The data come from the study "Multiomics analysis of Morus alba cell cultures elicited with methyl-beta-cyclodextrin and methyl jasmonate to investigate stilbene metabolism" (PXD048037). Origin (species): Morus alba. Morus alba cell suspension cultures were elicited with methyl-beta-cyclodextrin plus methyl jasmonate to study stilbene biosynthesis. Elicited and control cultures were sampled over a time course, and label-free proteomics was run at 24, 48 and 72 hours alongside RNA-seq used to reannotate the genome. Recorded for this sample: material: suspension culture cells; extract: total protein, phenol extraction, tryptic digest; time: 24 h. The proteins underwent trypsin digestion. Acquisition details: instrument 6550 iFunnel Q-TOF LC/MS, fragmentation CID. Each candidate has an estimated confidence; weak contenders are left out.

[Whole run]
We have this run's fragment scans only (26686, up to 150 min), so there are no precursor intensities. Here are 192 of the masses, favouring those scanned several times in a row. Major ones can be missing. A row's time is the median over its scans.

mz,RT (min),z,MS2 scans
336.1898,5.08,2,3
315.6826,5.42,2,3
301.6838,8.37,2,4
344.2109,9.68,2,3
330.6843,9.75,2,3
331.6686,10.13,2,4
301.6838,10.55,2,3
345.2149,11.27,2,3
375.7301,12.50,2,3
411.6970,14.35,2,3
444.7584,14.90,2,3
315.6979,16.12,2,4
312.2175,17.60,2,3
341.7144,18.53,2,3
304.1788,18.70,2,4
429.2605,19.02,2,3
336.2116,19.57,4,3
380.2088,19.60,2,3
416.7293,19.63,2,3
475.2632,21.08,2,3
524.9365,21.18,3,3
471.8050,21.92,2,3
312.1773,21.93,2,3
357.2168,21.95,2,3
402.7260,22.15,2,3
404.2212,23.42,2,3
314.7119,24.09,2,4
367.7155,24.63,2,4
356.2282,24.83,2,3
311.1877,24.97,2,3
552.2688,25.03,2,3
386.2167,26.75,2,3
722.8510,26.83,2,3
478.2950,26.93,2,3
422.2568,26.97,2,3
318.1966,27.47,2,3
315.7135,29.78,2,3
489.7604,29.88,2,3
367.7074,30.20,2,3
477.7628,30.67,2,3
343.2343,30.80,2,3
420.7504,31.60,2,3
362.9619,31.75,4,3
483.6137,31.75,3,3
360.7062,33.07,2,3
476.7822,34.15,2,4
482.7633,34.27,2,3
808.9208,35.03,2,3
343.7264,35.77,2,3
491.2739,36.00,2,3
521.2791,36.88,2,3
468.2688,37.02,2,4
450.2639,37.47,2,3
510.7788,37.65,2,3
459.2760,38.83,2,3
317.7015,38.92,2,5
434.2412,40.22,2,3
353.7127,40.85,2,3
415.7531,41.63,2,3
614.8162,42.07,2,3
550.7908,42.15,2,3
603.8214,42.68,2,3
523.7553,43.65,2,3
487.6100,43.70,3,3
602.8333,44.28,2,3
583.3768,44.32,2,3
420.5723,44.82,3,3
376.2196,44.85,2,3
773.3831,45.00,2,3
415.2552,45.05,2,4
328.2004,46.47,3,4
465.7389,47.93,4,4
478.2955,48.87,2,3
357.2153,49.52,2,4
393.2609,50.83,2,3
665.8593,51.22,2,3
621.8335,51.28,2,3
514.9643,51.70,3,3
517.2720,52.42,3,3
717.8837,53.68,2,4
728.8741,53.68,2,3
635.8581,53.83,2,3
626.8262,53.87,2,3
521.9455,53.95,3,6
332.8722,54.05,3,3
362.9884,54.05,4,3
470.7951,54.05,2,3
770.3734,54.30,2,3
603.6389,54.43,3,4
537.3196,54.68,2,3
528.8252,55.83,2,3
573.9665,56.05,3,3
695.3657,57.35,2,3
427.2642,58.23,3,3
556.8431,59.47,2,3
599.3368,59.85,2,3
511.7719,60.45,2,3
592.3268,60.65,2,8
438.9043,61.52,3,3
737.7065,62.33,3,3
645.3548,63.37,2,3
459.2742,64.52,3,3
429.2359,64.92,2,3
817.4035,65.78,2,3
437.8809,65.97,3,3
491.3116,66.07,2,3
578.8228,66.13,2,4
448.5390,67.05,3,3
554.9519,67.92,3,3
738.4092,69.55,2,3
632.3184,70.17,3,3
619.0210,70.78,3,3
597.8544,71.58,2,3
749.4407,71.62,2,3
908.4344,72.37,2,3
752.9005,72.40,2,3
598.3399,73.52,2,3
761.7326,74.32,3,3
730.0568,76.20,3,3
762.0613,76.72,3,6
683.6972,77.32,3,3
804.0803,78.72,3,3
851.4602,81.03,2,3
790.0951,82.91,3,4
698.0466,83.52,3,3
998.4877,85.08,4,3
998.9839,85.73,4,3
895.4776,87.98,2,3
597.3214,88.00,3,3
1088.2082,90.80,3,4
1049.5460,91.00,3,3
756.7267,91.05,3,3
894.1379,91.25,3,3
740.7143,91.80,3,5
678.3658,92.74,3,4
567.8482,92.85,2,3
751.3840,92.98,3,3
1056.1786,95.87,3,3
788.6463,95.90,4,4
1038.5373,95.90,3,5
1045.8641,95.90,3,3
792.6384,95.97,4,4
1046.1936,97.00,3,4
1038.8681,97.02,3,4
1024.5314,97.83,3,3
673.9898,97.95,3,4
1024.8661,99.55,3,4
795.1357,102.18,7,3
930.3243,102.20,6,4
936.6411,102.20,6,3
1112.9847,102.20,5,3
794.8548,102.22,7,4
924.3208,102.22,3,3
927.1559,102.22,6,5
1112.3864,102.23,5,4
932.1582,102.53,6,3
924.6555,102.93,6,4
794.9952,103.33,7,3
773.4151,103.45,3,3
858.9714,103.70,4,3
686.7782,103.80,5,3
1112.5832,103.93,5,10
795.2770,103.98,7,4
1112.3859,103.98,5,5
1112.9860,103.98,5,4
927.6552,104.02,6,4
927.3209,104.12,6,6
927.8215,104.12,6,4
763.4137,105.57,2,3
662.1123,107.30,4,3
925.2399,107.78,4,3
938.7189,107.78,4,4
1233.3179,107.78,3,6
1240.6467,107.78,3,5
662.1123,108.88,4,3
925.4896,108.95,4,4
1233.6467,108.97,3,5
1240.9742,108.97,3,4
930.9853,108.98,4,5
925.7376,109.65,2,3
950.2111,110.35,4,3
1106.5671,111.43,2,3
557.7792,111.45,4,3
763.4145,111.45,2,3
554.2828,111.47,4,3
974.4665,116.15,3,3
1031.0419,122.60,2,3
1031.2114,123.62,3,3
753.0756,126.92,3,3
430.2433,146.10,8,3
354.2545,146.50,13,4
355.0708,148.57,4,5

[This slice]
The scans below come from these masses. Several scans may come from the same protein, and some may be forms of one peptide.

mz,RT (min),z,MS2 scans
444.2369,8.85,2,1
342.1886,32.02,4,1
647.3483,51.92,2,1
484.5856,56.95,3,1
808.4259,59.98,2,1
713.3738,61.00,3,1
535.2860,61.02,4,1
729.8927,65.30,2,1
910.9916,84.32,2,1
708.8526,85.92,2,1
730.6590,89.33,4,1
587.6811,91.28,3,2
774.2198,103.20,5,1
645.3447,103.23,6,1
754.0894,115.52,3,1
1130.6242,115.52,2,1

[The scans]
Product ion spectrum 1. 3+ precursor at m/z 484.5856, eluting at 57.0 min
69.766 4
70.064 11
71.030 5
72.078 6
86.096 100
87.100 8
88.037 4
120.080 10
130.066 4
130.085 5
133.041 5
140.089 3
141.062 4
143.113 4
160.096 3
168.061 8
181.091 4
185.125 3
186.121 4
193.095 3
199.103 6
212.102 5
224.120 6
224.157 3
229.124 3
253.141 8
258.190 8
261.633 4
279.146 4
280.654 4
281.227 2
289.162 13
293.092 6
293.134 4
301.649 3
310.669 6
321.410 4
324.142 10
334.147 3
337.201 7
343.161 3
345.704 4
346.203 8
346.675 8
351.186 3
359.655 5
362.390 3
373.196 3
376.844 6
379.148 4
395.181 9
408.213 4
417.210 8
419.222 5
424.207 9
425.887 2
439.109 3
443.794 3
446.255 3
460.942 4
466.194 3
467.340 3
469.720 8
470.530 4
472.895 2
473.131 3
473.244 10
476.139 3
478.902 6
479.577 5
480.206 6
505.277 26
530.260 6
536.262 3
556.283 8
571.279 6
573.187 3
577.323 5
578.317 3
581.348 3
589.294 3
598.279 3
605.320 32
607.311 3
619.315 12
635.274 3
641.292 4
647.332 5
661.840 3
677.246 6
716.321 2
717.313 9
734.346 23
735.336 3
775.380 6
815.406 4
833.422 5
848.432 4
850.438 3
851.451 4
Annotated peaks: y4 at 505.28, y4++ at 253.14, y5 +N at 619.32, y6 +D at 734.35, b2 +WH at 324.14, b3 +A at 395.18, b5 +PL at 605.32, b7 +ID at 833.42, y1-NH3 at 130.09, y5-NH3++ at 301.65, y6-NH3 at 717.31, y10-NH3++ at 556.28, b7-H2O at 815.41, b7-H2O++ at 408.21, b10-NH3++ at 571.28, a5 at 577.32, precursor-NH3+++ at 478.90, int. NP at 212.10, int. IDN at 343.16, imm(P) at 70.06, imm(L/I) at 86.10, imm(F) at 120.08, imm(L/I) 13C at 87.10
Peptide call: WHAPLIDNPNFK
Certainty: near certain, 99%

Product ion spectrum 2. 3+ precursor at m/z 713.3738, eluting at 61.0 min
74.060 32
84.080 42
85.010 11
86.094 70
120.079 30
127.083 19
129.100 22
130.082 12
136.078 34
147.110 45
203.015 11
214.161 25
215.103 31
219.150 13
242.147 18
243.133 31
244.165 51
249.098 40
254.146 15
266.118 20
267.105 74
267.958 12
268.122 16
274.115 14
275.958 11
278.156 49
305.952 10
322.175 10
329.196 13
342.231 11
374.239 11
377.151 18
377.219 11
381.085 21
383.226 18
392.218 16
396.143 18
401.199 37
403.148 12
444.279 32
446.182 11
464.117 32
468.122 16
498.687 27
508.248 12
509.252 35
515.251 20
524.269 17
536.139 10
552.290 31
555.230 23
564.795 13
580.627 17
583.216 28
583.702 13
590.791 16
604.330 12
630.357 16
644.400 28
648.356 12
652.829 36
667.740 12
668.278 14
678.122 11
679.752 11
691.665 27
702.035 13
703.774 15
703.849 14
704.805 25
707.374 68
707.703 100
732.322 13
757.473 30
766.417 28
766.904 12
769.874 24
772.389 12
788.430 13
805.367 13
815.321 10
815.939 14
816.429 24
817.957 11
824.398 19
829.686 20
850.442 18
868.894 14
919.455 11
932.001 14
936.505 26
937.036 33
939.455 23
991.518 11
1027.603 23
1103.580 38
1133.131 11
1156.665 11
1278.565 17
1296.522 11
Annotated peaks: y1++ +K at 74.06, y2 +M at 278.16, y3 +V at 377.22, y10 at 1103.58, y10++ at 552.29, y14++ at 766.42, y15++ +V at 815.94, y17++ +QI at 936.51, b2 +EH at 267.11, b4 +QI at 508.25, y1-H2O at 129.10, b2-H2O at 249.10, b3-H2O at 377.15, b8-NH3 at 919.46, precursor-H2O+++ at 707.37, precursor-NH3+++ at 707.70, imm(K-NH3) at 84.08, imm(L/I) at 86.09
Peptide call: EHQIVDTLVGPSLKDEVMK
Certainty: very likely, 90%

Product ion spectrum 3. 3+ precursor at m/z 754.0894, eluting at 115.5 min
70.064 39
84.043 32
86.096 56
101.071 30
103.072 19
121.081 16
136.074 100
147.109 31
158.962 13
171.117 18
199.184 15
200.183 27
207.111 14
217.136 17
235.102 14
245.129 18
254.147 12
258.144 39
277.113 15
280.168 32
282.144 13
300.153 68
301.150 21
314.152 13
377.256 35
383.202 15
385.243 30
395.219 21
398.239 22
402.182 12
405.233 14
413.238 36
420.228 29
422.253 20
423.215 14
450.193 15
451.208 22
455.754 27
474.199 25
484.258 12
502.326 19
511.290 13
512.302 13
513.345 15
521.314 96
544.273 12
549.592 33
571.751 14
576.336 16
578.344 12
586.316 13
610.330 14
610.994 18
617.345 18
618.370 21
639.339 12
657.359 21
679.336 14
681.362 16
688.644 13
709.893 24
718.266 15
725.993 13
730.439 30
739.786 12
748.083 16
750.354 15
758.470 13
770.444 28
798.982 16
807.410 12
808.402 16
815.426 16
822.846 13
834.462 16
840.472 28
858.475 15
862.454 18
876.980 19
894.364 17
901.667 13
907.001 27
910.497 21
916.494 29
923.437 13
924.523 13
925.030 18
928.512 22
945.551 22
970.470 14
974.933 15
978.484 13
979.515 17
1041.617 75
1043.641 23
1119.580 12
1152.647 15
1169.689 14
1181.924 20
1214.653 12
Annotated peaks: y4 at 502.33, y5 +D at 617.35, y6 +I at 730.44, y9 +PTI at 1041.62, y9++ at 521.31, y10 +Q at 1169.69, y16++ at 924.52, b3 +IAD at 300.15, b4 +L at 413.24, b6 +PF at 657.36, b7 +L at 770.44, b9 +SA at 928.51, y2-H2O at 258.14, y9-H2O++ at 512.30, y10-NH3 at 1152.65, y10-H2O++ at 576.34, b3-H2O at 282.14, b6-H2O at 639.34, b9-H2O at 910.50, a4 at 385.24, precursor-H2O+++ at 748.08, imm(P) at 70.06, imm(E-H2O) at 84.04, imm(L/I) at 86.10, imm(Q) at 101.07, imm(Y) at 136.07, y16++ 13C at 925.03
Peptide call: IADLPFLSAYQPTIIDLIEK
Certainty: near certain, 99%

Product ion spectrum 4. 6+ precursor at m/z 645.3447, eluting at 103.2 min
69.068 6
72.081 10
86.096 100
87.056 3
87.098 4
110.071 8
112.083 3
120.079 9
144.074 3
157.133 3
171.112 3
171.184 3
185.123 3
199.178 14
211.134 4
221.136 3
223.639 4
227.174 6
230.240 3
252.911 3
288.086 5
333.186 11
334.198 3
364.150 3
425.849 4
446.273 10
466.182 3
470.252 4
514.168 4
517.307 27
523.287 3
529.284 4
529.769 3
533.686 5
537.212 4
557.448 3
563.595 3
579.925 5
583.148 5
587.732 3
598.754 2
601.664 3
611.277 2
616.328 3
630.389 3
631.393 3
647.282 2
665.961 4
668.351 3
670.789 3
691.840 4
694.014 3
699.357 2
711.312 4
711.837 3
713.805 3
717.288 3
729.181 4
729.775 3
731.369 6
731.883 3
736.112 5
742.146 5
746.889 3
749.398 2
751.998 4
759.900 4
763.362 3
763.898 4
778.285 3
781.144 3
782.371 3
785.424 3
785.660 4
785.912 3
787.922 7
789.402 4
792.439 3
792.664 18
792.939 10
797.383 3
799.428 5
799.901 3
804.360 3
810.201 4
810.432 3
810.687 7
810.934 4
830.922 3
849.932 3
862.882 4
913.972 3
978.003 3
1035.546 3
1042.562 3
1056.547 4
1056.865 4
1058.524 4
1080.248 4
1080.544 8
Annotated peaks: y3 +GTR at 333.19, y4 +L at 446.27, y4++ at 223.64, y5 +A at 517.31, y6 +I at 630.39, b2 +LI at 227.17, b9 at 1058.52, b9++ at 529.77, y13-NH3++ at 668.35, y21-NH3++ at 1080.54, a2 at 199.18, int. LG at 171.11, imm(V) at 72.08, imm(L/I) at 86.10, imm(N) at 87.06, imm(H) at 110.07, imm(F) at 120.08
Peptide call: LIYRPDNGEILGVHIFGLHAADLIHEASNAIALGTR
Certainty: toss-up, 60%

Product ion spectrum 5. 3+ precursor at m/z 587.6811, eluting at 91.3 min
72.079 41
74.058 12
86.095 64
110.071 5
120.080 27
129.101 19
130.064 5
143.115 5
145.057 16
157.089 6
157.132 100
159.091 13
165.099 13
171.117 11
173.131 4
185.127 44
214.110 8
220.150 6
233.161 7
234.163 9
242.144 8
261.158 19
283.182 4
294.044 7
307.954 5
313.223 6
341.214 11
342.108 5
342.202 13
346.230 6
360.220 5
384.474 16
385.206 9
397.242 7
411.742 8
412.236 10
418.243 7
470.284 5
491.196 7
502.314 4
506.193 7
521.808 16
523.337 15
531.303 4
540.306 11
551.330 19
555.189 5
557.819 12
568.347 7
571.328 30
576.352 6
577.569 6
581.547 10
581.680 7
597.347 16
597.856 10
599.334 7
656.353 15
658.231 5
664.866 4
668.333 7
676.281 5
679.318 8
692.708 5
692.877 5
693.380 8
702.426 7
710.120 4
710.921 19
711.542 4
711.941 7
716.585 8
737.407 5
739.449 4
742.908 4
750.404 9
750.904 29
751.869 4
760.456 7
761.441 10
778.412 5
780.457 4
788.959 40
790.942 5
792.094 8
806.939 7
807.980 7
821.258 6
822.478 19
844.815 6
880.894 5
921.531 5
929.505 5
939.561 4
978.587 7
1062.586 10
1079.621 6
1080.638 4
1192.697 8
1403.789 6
Annotated peaks: y5 at 551.33, y8 +GTI at 822.48, y8++ at 411.74, y10 +GV at 978.59, y11 +T at 1079.62, y11++ at 540.31, y12 +L at 1192.70, y14++ +DI at 710.92, y15++ +V at 760.46, y16++ +G at 788.96, b2 +AL at 185.13, b4 +GV at 341.21, b10 at 939.56, b17++ at 807.98, y1-H2O at 129.10, y11-NH3 at 1062.59, y11-H2O++ at 531.30, y14-NH3 at 1403.79, y16-NH3++ at 780.46, b10-H2O at 921.53, a2 at 157.13, a4 at 313.22, precursor-H2O+++ at 581.68, int. DIL at 342.20, int. LGVD at 385.21, imm(V) at 72.08, imm(L/I) at 86.10, imm(H) at 110.07
Peptide call: ALGVDILTGVGTILGPHK
Certainty: near certain, 99%

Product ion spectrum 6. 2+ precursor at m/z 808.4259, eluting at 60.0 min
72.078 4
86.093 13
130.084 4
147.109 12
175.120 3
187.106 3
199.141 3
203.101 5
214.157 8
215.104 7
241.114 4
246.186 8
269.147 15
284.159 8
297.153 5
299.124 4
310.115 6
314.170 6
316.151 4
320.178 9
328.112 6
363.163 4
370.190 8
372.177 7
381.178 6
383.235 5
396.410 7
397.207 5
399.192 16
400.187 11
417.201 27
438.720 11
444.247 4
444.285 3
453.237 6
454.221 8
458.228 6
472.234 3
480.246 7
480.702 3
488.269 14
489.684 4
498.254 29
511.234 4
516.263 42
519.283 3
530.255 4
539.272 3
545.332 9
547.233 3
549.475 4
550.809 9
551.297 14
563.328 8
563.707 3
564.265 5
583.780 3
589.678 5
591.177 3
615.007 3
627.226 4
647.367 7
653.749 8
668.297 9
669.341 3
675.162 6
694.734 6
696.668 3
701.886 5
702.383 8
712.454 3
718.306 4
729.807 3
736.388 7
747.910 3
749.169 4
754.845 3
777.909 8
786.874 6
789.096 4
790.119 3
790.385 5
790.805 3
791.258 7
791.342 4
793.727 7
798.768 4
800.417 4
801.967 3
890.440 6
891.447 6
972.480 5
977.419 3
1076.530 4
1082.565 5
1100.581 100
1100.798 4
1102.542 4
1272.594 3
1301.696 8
Annotated peaks: no assignments
Peptide call: not identified

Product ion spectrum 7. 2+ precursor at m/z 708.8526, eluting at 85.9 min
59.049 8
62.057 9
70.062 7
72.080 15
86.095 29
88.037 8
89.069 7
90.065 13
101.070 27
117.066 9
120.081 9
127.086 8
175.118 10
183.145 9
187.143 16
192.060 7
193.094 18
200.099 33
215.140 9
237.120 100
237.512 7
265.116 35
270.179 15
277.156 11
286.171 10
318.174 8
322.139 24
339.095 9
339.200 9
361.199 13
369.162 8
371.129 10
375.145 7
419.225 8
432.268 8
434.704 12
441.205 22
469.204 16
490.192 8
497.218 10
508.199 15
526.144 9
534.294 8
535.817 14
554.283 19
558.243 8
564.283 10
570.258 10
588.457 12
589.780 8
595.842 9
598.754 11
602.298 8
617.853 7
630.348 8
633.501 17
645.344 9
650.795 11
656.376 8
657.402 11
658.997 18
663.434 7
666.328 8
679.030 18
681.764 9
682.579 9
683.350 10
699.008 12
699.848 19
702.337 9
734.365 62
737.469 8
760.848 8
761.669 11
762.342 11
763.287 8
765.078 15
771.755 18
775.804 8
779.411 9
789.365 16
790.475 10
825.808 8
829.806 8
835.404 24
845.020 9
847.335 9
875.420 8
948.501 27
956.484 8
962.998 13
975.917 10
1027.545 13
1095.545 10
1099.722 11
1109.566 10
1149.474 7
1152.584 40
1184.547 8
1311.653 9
Annotated peaks: y1 +R at 175.12, y2 +W at 361.20, y5 +PEF at 734.37, y6 +T at 835.40, y7 +L at 948.50, y8 +F at 1095.55, y9 +G at 1152.58, b2 +TY at 265.12, b3 +G at 322.14, b4 +F at 469.20, b6 +LT at 683.35, b5-H2O at 564.28, a2 at 237.12, precursor-H2O++ at 699.85, int. GFLT at 419.23, imm(P) at 70.06, imm(L/I) at 86.10, imm(F) at 120.08
Peptide call: TYGFLTPEFWR
Certainty: near certain, 99%

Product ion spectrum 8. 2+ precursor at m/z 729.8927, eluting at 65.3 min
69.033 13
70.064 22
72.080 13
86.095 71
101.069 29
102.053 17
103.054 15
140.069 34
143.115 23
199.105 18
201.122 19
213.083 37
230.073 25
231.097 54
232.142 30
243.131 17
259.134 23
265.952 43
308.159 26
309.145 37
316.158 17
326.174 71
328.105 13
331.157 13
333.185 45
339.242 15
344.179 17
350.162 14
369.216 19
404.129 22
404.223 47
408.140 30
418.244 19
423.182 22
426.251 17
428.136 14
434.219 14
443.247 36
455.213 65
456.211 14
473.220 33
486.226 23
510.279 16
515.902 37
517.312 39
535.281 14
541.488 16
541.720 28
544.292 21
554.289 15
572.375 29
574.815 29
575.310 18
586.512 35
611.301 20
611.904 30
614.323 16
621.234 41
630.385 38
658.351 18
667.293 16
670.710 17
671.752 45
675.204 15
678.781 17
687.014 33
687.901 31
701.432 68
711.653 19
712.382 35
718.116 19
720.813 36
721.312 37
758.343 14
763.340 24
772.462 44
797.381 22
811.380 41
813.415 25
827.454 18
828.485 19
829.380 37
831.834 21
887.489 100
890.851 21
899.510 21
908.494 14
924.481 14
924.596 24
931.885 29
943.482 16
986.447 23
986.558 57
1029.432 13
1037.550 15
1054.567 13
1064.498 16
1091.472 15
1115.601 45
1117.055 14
Annotated peaks: y2 +GR at 232.14, y3 +T at 333.19, y4 +A at 404.22, y5 +I at 517.31, y6 +L at 630.39, y7 +A at 701.43, y8 +A at 772.46, y9 +D at 887.49, y10 +V at 986.56, y11 +E at 1115.60, b2 +ET at 231.10, b3 +L at 344.18, b4 +E at 473.22, b7 +VDA at 758.34, b8 +A at 829.38, y3-NH3 at 316.16, b2-H2O at 213.08, b3-H2O at 326.17, b4-H2O at 455.21, b5-H2O at 554.29, b8-H2O at 811.38, b9-H2O at 924.48, b10-H2O at 1037.55, a1 at 102.05, int. TLEV at 443.25, imm(V) at 72.08, imm(L/I) at 86.10
Peptide call: ETLEVDAALIATGR
Certainty: near certain, 99%

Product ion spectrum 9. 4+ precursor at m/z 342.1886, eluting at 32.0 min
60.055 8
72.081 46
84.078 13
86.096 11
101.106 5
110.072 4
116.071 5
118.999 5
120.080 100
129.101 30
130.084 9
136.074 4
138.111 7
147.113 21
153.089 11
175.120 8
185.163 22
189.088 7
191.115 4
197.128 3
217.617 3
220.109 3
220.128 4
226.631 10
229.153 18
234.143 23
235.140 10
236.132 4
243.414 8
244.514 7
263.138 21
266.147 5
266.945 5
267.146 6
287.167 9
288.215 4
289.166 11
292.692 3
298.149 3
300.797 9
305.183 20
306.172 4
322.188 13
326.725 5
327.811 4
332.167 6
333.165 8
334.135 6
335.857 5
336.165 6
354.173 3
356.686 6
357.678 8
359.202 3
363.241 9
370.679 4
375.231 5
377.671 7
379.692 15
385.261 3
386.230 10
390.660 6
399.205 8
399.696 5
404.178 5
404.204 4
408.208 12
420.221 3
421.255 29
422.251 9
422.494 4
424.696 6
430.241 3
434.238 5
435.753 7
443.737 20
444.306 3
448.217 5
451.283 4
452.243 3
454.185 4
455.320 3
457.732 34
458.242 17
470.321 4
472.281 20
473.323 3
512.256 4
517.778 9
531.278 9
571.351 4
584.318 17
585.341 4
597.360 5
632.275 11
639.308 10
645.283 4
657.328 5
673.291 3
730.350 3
Annotated peaks: y1 +K at 147.11, y2 +S at 234.14, y3 +A at 305.18, y4 +F at 452.24, y4++ at 226.63, b5 at 657.33, b6++ +T at 379.69, b7++ +G at 408.21, b8++ +V at 457.73, b9++ +F at 531.28, y1-H2O at 129.10, y1-NH3 at 130.08, y3-H2O at 287.17, y4-H2O at 434.24, b7-H2O++ at 399.21, b7-NH3++ at 399.70, a1 at 101.11, imm(V) at 72.08, imm(L/I) at 86.10, imm(H) at 110.07, imm(F) at 120.08, imm(Y) at 136.07
Peptide call: KIDYHTGVFASK
Certainty: very likely, 90%

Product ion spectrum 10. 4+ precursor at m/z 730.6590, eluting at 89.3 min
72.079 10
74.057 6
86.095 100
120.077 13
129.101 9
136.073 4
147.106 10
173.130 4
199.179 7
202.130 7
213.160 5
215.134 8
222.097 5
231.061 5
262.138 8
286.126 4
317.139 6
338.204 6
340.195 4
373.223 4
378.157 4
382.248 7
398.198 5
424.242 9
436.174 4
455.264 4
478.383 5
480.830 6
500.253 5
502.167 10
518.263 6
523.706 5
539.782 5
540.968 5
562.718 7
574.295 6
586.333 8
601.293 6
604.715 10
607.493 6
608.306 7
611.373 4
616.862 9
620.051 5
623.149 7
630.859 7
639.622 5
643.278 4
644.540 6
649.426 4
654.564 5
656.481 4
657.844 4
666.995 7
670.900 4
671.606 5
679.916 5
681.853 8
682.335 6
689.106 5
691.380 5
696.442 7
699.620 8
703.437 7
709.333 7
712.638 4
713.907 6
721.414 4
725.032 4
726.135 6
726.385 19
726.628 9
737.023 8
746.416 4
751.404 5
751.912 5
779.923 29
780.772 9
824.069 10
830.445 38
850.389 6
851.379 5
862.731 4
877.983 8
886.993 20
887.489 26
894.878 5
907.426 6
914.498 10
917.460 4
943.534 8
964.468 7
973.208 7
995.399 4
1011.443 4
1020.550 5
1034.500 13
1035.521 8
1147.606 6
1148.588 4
Annotated peaks: y2 +DK at 262.14, y7++ at 373.22, y14++ at 751.40, y15++ +G at 779.92, y16++ +T at 830.45, y17++ +L at 886.99, y18++ +I at 943.53, b7 at 850.39, b9 +IA at 1034.50, b10 +I at 1147.61, b10++ at 574.30, y1-H2O at 129.10, y13-H2O++ at 713.91, y17-H2O++ at 877.98, precursor-H2O++++ at 726.14, precursor-NH3++++ at 726.39, imm(V) at 72.08, imm(L/I) at 86.10, imm(Y) at 136.07, y14++ 13C at 751.91, y17++ 13C at 887.49
Peptide call: KSQYLDDIAILTGGTVVRDEVGLTLDK
Certainty: very likely, 90%

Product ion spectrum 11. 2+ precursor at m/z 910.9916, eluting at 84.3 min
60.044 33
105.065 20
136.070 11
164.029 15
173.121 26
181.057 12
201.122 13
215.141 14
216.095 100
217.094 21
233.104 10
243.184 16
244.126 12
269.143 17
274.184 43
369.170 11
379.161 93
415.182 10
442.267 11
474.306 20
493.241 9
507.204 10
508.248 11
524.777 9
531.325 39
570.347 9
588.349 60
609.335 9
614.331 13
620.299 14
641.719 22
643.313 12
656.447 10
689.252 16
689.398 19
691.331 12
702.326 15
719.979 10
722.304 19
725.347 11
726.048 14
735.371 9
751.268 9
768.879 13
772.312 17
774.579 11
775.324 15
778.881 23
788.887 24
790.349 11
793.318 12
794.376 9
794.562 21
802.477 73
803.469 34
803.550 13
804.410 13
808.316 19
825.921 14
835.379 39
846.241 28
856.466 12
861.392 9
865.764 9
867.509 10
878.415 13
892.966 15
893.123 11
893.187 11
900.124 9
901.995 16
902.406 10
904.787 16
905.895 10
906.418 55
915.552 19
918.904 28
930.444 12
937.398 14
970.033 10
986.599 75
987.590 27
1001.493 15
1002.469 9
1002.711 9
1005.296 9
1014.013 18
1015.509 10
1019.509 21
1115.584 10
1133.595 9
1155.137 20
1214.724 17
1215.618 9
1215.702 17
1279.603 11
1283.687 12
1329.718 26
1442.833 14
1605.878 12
Annotated peaks: y2 +VR at 274.18, y4 +TV at 474.31, y5 +G at 531.33, y6 +G at 588.35, y7 +T at 689.40, y8 +L at 802.48, y9 +I at 915.55, y10 +A at 986.60, y12 +DI at 1214.72, y13 +D at 1329.72, y14 +L at 1442.83, y15 +Y at 1605.88, b2 +SQ at 216.10, b3 +Y at 379.16, b6 +LDD at 722.30, b7 +I at 835.38, b8 +A at 906.42, b9 +I at 1019.51, b9-H2O at 1001.49, b9-NH3 at 1002.47, b10-NH3 at 1115.58, b11-H2O at 1215.62, a1 at 60.04, precursor-H2O++ at 902.00, int. TV at 201.12, int. LT at 215.14, int. DDIA at 415.18, int. YLDD at 507.20
Peptide call: SQYLDDIAILTGGTVVR
Certainty: near certain, 99%

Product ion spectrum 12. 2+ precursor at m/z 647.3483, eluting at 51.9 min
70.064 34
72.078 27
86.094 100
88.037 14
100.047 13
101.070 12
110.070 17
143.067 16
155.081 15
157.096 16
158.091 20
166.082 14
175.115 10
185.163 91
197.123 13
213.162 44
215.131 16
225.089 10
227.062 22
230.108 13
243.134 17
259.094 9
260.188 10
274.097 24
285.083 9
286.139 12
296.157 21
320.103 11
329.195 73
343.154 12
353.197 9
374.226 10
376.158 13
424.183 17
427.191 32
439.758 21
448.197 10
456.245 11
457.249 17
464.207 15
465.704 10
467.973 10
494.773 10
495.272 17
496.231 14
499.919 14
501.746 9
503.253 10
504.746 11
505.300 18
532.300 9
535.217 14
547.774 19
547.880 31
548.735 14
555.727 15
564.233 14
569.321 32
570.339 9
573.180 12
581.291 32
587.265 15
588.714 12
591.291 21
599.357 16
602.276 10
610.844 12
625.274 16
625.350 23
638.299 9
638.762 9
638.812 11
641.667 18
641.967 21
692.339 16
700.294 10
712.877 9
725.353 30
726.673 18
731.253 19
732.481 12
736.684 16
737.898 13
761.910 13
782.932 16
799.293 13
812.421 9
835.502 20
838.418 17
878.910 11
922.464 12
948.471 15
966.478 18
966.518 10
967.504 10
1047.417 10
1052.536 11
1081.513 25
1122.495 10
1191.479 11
Annotated peaks: y7 at 725.35, y8 +L at 838.42, y9 +Q at 966.48, y10 +D at 1081.51, b2 +LV at 213.16, b4 +DQ at 456.25, b5 +L at 569.32, b8 +GDA at 812.42, y9-H2O at 948.47, a2 at 185.16, int. LGD at 286.14, imm(V) at 72.08, imm(L/I) at 86.09, imm(Q) at 101.07
Peptide call: LVDQLGDAFSTK
Certainty: very likely, 90%

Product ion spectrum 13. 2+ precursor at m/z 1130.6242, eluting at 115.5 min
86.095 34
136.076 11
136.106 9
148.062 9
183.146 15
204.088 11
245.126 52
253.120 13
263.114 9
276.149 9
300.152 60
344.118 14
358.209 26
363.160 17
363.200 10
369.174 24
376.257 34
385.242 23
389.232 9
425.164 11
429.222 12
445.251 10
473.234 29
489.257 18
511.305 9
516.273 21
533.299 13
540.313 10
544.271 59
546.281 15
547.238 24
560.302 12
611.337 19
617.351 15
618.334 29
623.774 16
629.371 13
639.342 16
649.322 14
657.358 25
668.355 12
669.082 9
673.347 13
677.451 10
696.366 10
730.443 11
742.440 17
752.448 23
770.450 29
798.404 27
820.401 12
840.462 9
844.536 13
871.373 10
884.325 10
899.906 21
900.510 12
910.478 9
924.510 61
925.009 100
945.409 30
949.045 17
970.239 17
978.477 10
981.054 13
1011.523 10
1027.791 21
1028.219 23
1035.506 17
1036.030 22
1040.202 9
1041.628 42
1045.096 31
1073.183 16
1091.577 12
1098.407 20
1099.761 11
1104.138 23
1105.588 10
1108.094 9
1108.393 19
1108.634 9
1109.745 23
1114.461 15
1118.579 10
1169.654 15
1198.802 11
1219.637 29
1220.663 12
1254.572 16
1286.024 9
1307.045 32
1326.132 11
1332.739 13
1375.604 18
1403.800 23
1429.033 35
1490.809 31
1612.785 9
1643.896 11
Same neutral mass as scan 3, at another charge and at about the same time. Recurring here: that scan's b3, b6, b7, y5, y6, y9 and y16++.
Annotated peaks: y5 at 617.35, y6 +I at 730.44, y9 +PTI at 1041.63, y11 +YQ at 1332.74, y12 +A at 1403.80, y13 +S at 1490.81, y16++ +PFL at 924.51, y17++ +L at 981.05, b3 +IAD at 300.15, b6 +LPF at 657.36, b7 +L at 770.45, b10 +SAY at 1091.58, b11 +Q at 1219.64, b15 at 1643.90, b6-H2O at 639.34, b7-H2O at 752.45, a6 at 629.37, imm(L/I) at 86.10, imm(Y) at 136.08, y16++ 13C at 925.01
Peptide call: IADLPFLSAYQPTIIDLIEK
Certainty: near certain, 99%

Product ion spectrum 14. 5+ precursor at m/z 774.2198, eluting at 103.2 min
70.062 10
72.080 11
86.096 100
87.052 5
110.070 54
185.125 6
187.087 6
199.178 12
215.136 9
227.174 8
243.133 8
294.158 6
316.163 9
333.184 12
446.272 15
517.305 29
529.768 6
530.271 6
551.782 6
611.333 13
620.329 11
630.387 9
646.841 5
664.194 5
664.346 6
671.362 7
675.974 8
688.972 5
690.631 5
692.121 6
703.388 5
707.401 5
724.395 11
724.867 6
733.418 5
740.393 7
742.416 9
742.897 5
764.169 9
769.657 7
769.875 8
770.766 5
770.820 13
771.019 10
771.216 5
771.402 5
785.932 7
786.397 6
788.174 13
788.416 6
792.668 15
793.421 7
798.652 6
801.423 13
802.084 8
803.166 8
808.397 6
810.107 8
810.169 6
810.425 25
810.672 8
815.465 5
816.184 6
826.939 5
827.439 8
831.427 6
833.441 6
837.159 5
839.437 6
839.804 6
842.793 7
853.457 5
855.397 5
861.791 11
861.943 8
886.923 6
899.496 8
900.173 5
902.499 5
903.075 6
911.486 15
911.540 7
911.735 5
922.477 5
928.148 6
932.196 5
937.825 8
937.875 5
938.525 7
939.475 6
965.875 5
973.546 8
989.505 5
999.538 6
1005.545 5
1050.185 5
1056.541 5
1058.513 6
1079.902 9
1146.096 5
Annotated peaks: y3 +GTR at 333.18, y4 +L at 446.27, y5 +A at 517.31, y6 +I at 630.39, y8 +NA at 815.47, y9 +S at 902.50, y10 +A at 973.55, y12++ +HE at 620.33, y14++ +LI at 733.42, y24+++ at 842.79, y25+++ +G at 861.79, y26+++ +L at 899.50, b2 +LI at 227.17, b9 at 1058.51, b9++ at 529.77, b12++ +ILG at 671.36, b22+++ at 801.42, b30+++ at 1079.90, y3-NH3 at 316.16, y14-H2O++ at 724.40, y17-NH3++ at 853.46, b8-H2O at 911.49, a2 at 199.18, precursor-NH3^5 at 770.82, int. EI at 243.13, int. GVH at 294.16, imm(P) at 70.06, imm(V) at 72.08, imm(L/I) at 86.10, imm(H) at 110.07, b9++ 13C at 530.27, precursor-NH3^5 13C at 771.02, precursor-NH3^5 13C2 at 771.22
Peptide call: LIYRPDNGEILGVHIFGLHAADLIHEASNAIALGTR
Certainty: very likely, 90%

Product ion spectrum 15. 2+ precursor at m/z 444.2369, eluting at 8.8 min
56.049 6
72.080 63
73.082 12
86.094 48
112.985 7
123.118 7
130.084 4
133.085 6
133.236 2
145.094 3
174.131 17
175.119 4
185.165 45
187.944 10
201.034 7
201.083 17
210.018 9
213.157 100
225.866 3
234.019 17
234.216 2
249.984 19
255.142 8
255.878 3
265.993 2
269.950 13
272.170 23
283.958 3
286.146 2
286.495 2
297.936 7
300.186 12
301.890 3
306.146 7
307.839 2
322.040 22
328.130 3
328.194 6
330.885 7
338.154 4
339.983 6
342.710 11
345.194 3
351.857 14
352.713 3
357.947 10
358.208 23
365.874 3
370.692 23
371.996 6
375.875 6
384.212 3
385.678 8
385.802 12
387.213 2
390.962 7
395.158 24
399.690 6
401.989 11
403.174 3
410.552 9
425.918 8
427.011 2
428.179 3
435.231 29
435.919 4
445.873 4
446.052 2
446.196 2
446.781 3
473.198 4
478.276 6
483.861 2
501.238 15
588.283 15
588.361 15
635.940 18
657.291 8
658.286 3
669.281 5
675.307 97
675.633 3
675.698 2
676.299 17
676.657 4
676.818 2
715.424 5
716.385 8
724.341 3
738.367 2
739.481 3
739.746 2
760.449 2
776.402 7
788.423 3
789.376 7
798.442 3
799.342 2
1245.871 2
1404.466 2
Annotated peaks: y1 +R at 175.12, y2 +P at 272.17, y4 +DN at 501.24, y5 +S at 588.28, y6 +S at 675.31, y6++ at 338.15, b2 +VL at 213.16, b3 +S at 300.19, y2-NH3 at 255.14, y6-H2O at 657.29, y6-NH3 at 658.29, a2 at 185.17, precursor-H2O++ at 435.23, imm(V) at 72.08, imm(L/I) at 86.09
Peptide call: VLSSDNPR
Certainty: very likely, 90%

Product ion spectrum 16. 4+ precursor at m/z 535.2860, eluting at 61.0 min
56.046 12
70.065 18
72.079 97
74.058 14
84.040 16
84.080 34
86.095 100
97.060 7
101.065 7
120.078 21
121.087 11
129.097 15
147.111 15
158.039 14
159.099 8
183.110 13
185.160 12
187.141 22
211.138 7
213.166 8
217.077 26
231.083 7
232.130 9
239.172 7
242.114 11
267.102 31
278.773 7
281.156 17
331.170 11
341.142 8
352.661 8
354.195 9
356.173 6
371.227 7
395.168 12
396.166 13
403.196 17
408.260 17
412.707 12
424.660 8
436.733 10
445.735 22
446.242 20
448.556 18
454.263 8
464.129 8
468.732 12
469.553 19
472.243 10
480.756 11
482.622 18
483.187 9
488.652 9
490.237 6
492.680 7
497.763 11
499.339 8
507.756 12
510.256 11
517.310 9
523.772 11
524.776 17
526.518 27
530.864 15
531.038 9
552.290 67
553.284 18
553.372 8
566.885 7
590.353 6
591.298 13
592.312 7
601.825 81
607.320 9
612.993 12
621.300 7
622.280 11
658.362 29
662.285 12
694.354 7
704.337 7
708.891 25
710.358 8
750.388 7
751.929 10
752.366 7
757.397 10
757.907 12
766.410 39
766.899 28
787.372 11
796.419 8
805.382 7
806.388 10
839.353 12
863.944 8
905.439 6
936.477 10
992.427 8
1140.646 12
Annotated peaks: y1 +K at 147.11, y5 at 621.30, y9++ at 523.77, y10++ +G at 552.29, y11++ +V at 601.83, y12++ +L at 658.36, y13++ +T at 708.89, y14++ +D at 766.41, b3 +EHQ at 395.17, b5 +IV at 607.32, b8 +DTL at 936.48, y14-H2O++ at 757.40, b4-H2O at 490.24, b6-H2O at 704.34, b7-H2O at 805.38, b7-H2O++ at 403.20, precursor-NH3++++ at 531.04, int. GPS at 242.11, int. TLVG at 371.23, int. KDEV at 472.24, imm(P) at 70.07, imm(V) at 72.08, imm(K-NH3) at 84.08, imm(L/I) at 86.10
Peptide call: EHQIVDTLVGPSLKDEVMK
Certainty: near certain, 99%

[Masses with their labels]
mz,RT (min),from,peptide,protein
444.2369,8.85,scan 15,VLSSDNPR,a variant or close relative of RuBisCO large subunit-binding protein subunit beta (W9QWD3)
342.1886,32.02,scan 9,KIDYHTGVFASK,dihydrolipoyl dehydrogenase (W9QVW5)
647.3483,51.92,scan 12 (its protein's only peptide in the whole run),LVDQLGDAFSTK,Xylulose kinase (W9RWY8) (rests on one peptide)
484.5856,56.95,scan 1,WHAPLIDNPNFK,Calnexin homolog (W9S9M2)
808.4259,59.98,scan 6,unlabelled,-
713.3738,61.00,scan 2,EHQIVDTLVGPSLKDEVMK,Small ribosomal subunit protein uS5 (W9QVZ3)
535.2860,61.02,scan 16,EHQIVDTLVGPSLKDEVMK,Small ribosomal subunit protein uS5 (W9QVZ3)
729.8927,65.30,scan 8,ETLEVDAALIATGR,dihydrolipoyl dehydrogenase (W9QVW5)
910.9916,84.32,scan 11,SQYLDDIAILTGGTVVR,RuBisCO large subunit-binding protein subunit beta (W9QWD3)
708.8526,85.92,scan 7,TYGFLTPEFWR,Small ribosomal subunit protein uS5 (W9QVZ3)
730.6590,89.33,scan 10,KSQYLDDIAILTGGTVVRDEVGLTLDK,a variant or close relative of RuBisCO large subunit-binding protein subunit beta (W9QWD3)
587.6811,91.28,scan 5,ALGVDILTGVGTILGPHK,dihydrolipoyl dehydrogenase (W9QVW5)
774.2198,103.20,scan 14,LIYRPDNGEILGVHIFGLHAADLIHEASNAIALGTR,dihydrolipoyl dehydrogenase (W9QVW5)
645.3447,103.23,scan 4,LIYRPDNGEILGVHIFGLHAADLIHEASNAIALGTR (uncertain),"dihydrolipoyl dehydrogenase (W9QVW5), if the peptide is right"
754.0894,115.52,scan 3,IADLPFLSAYQPTIIDLIEK,Calnexin homolog (W9S9M2)
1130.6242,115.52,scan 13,IADLPFLSAYQPTIIDLIEK,Calnexin homolog (W9S9M2)

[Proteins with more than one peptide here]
- Scans 1, 3 and 13: 2 peptides of Calnexin homolog (L484_004691, W9S9M2, Morus notabilis). These scans cover residues 333-344 and 442-461 of its 548 residues.
- Scans 2, 7 and 16: 2 peptides of Small ribosomal subunit protein uS5 (L484_005567, W9QVZ3, Morus notabilis). These scans cover residues 73-91 and 230-240 of its 274 residues.
- Scans 5, 8, 9 and 14: 4 peptides of dihydrolipoyl dehydrogenase (L484_007729, W9QVW5, Morus notabilis). These scans cover residues 186-203, 307-318, 342-355 and 490-525 of its 566 residues. Scan 4 may belong here too.
- Scans 10, 11 and 15: 3 peptides of RuBisCO large subunit-binding protein subunit beta (L484_002945, W9QWD3, Morus notabilis) or of its close relatives.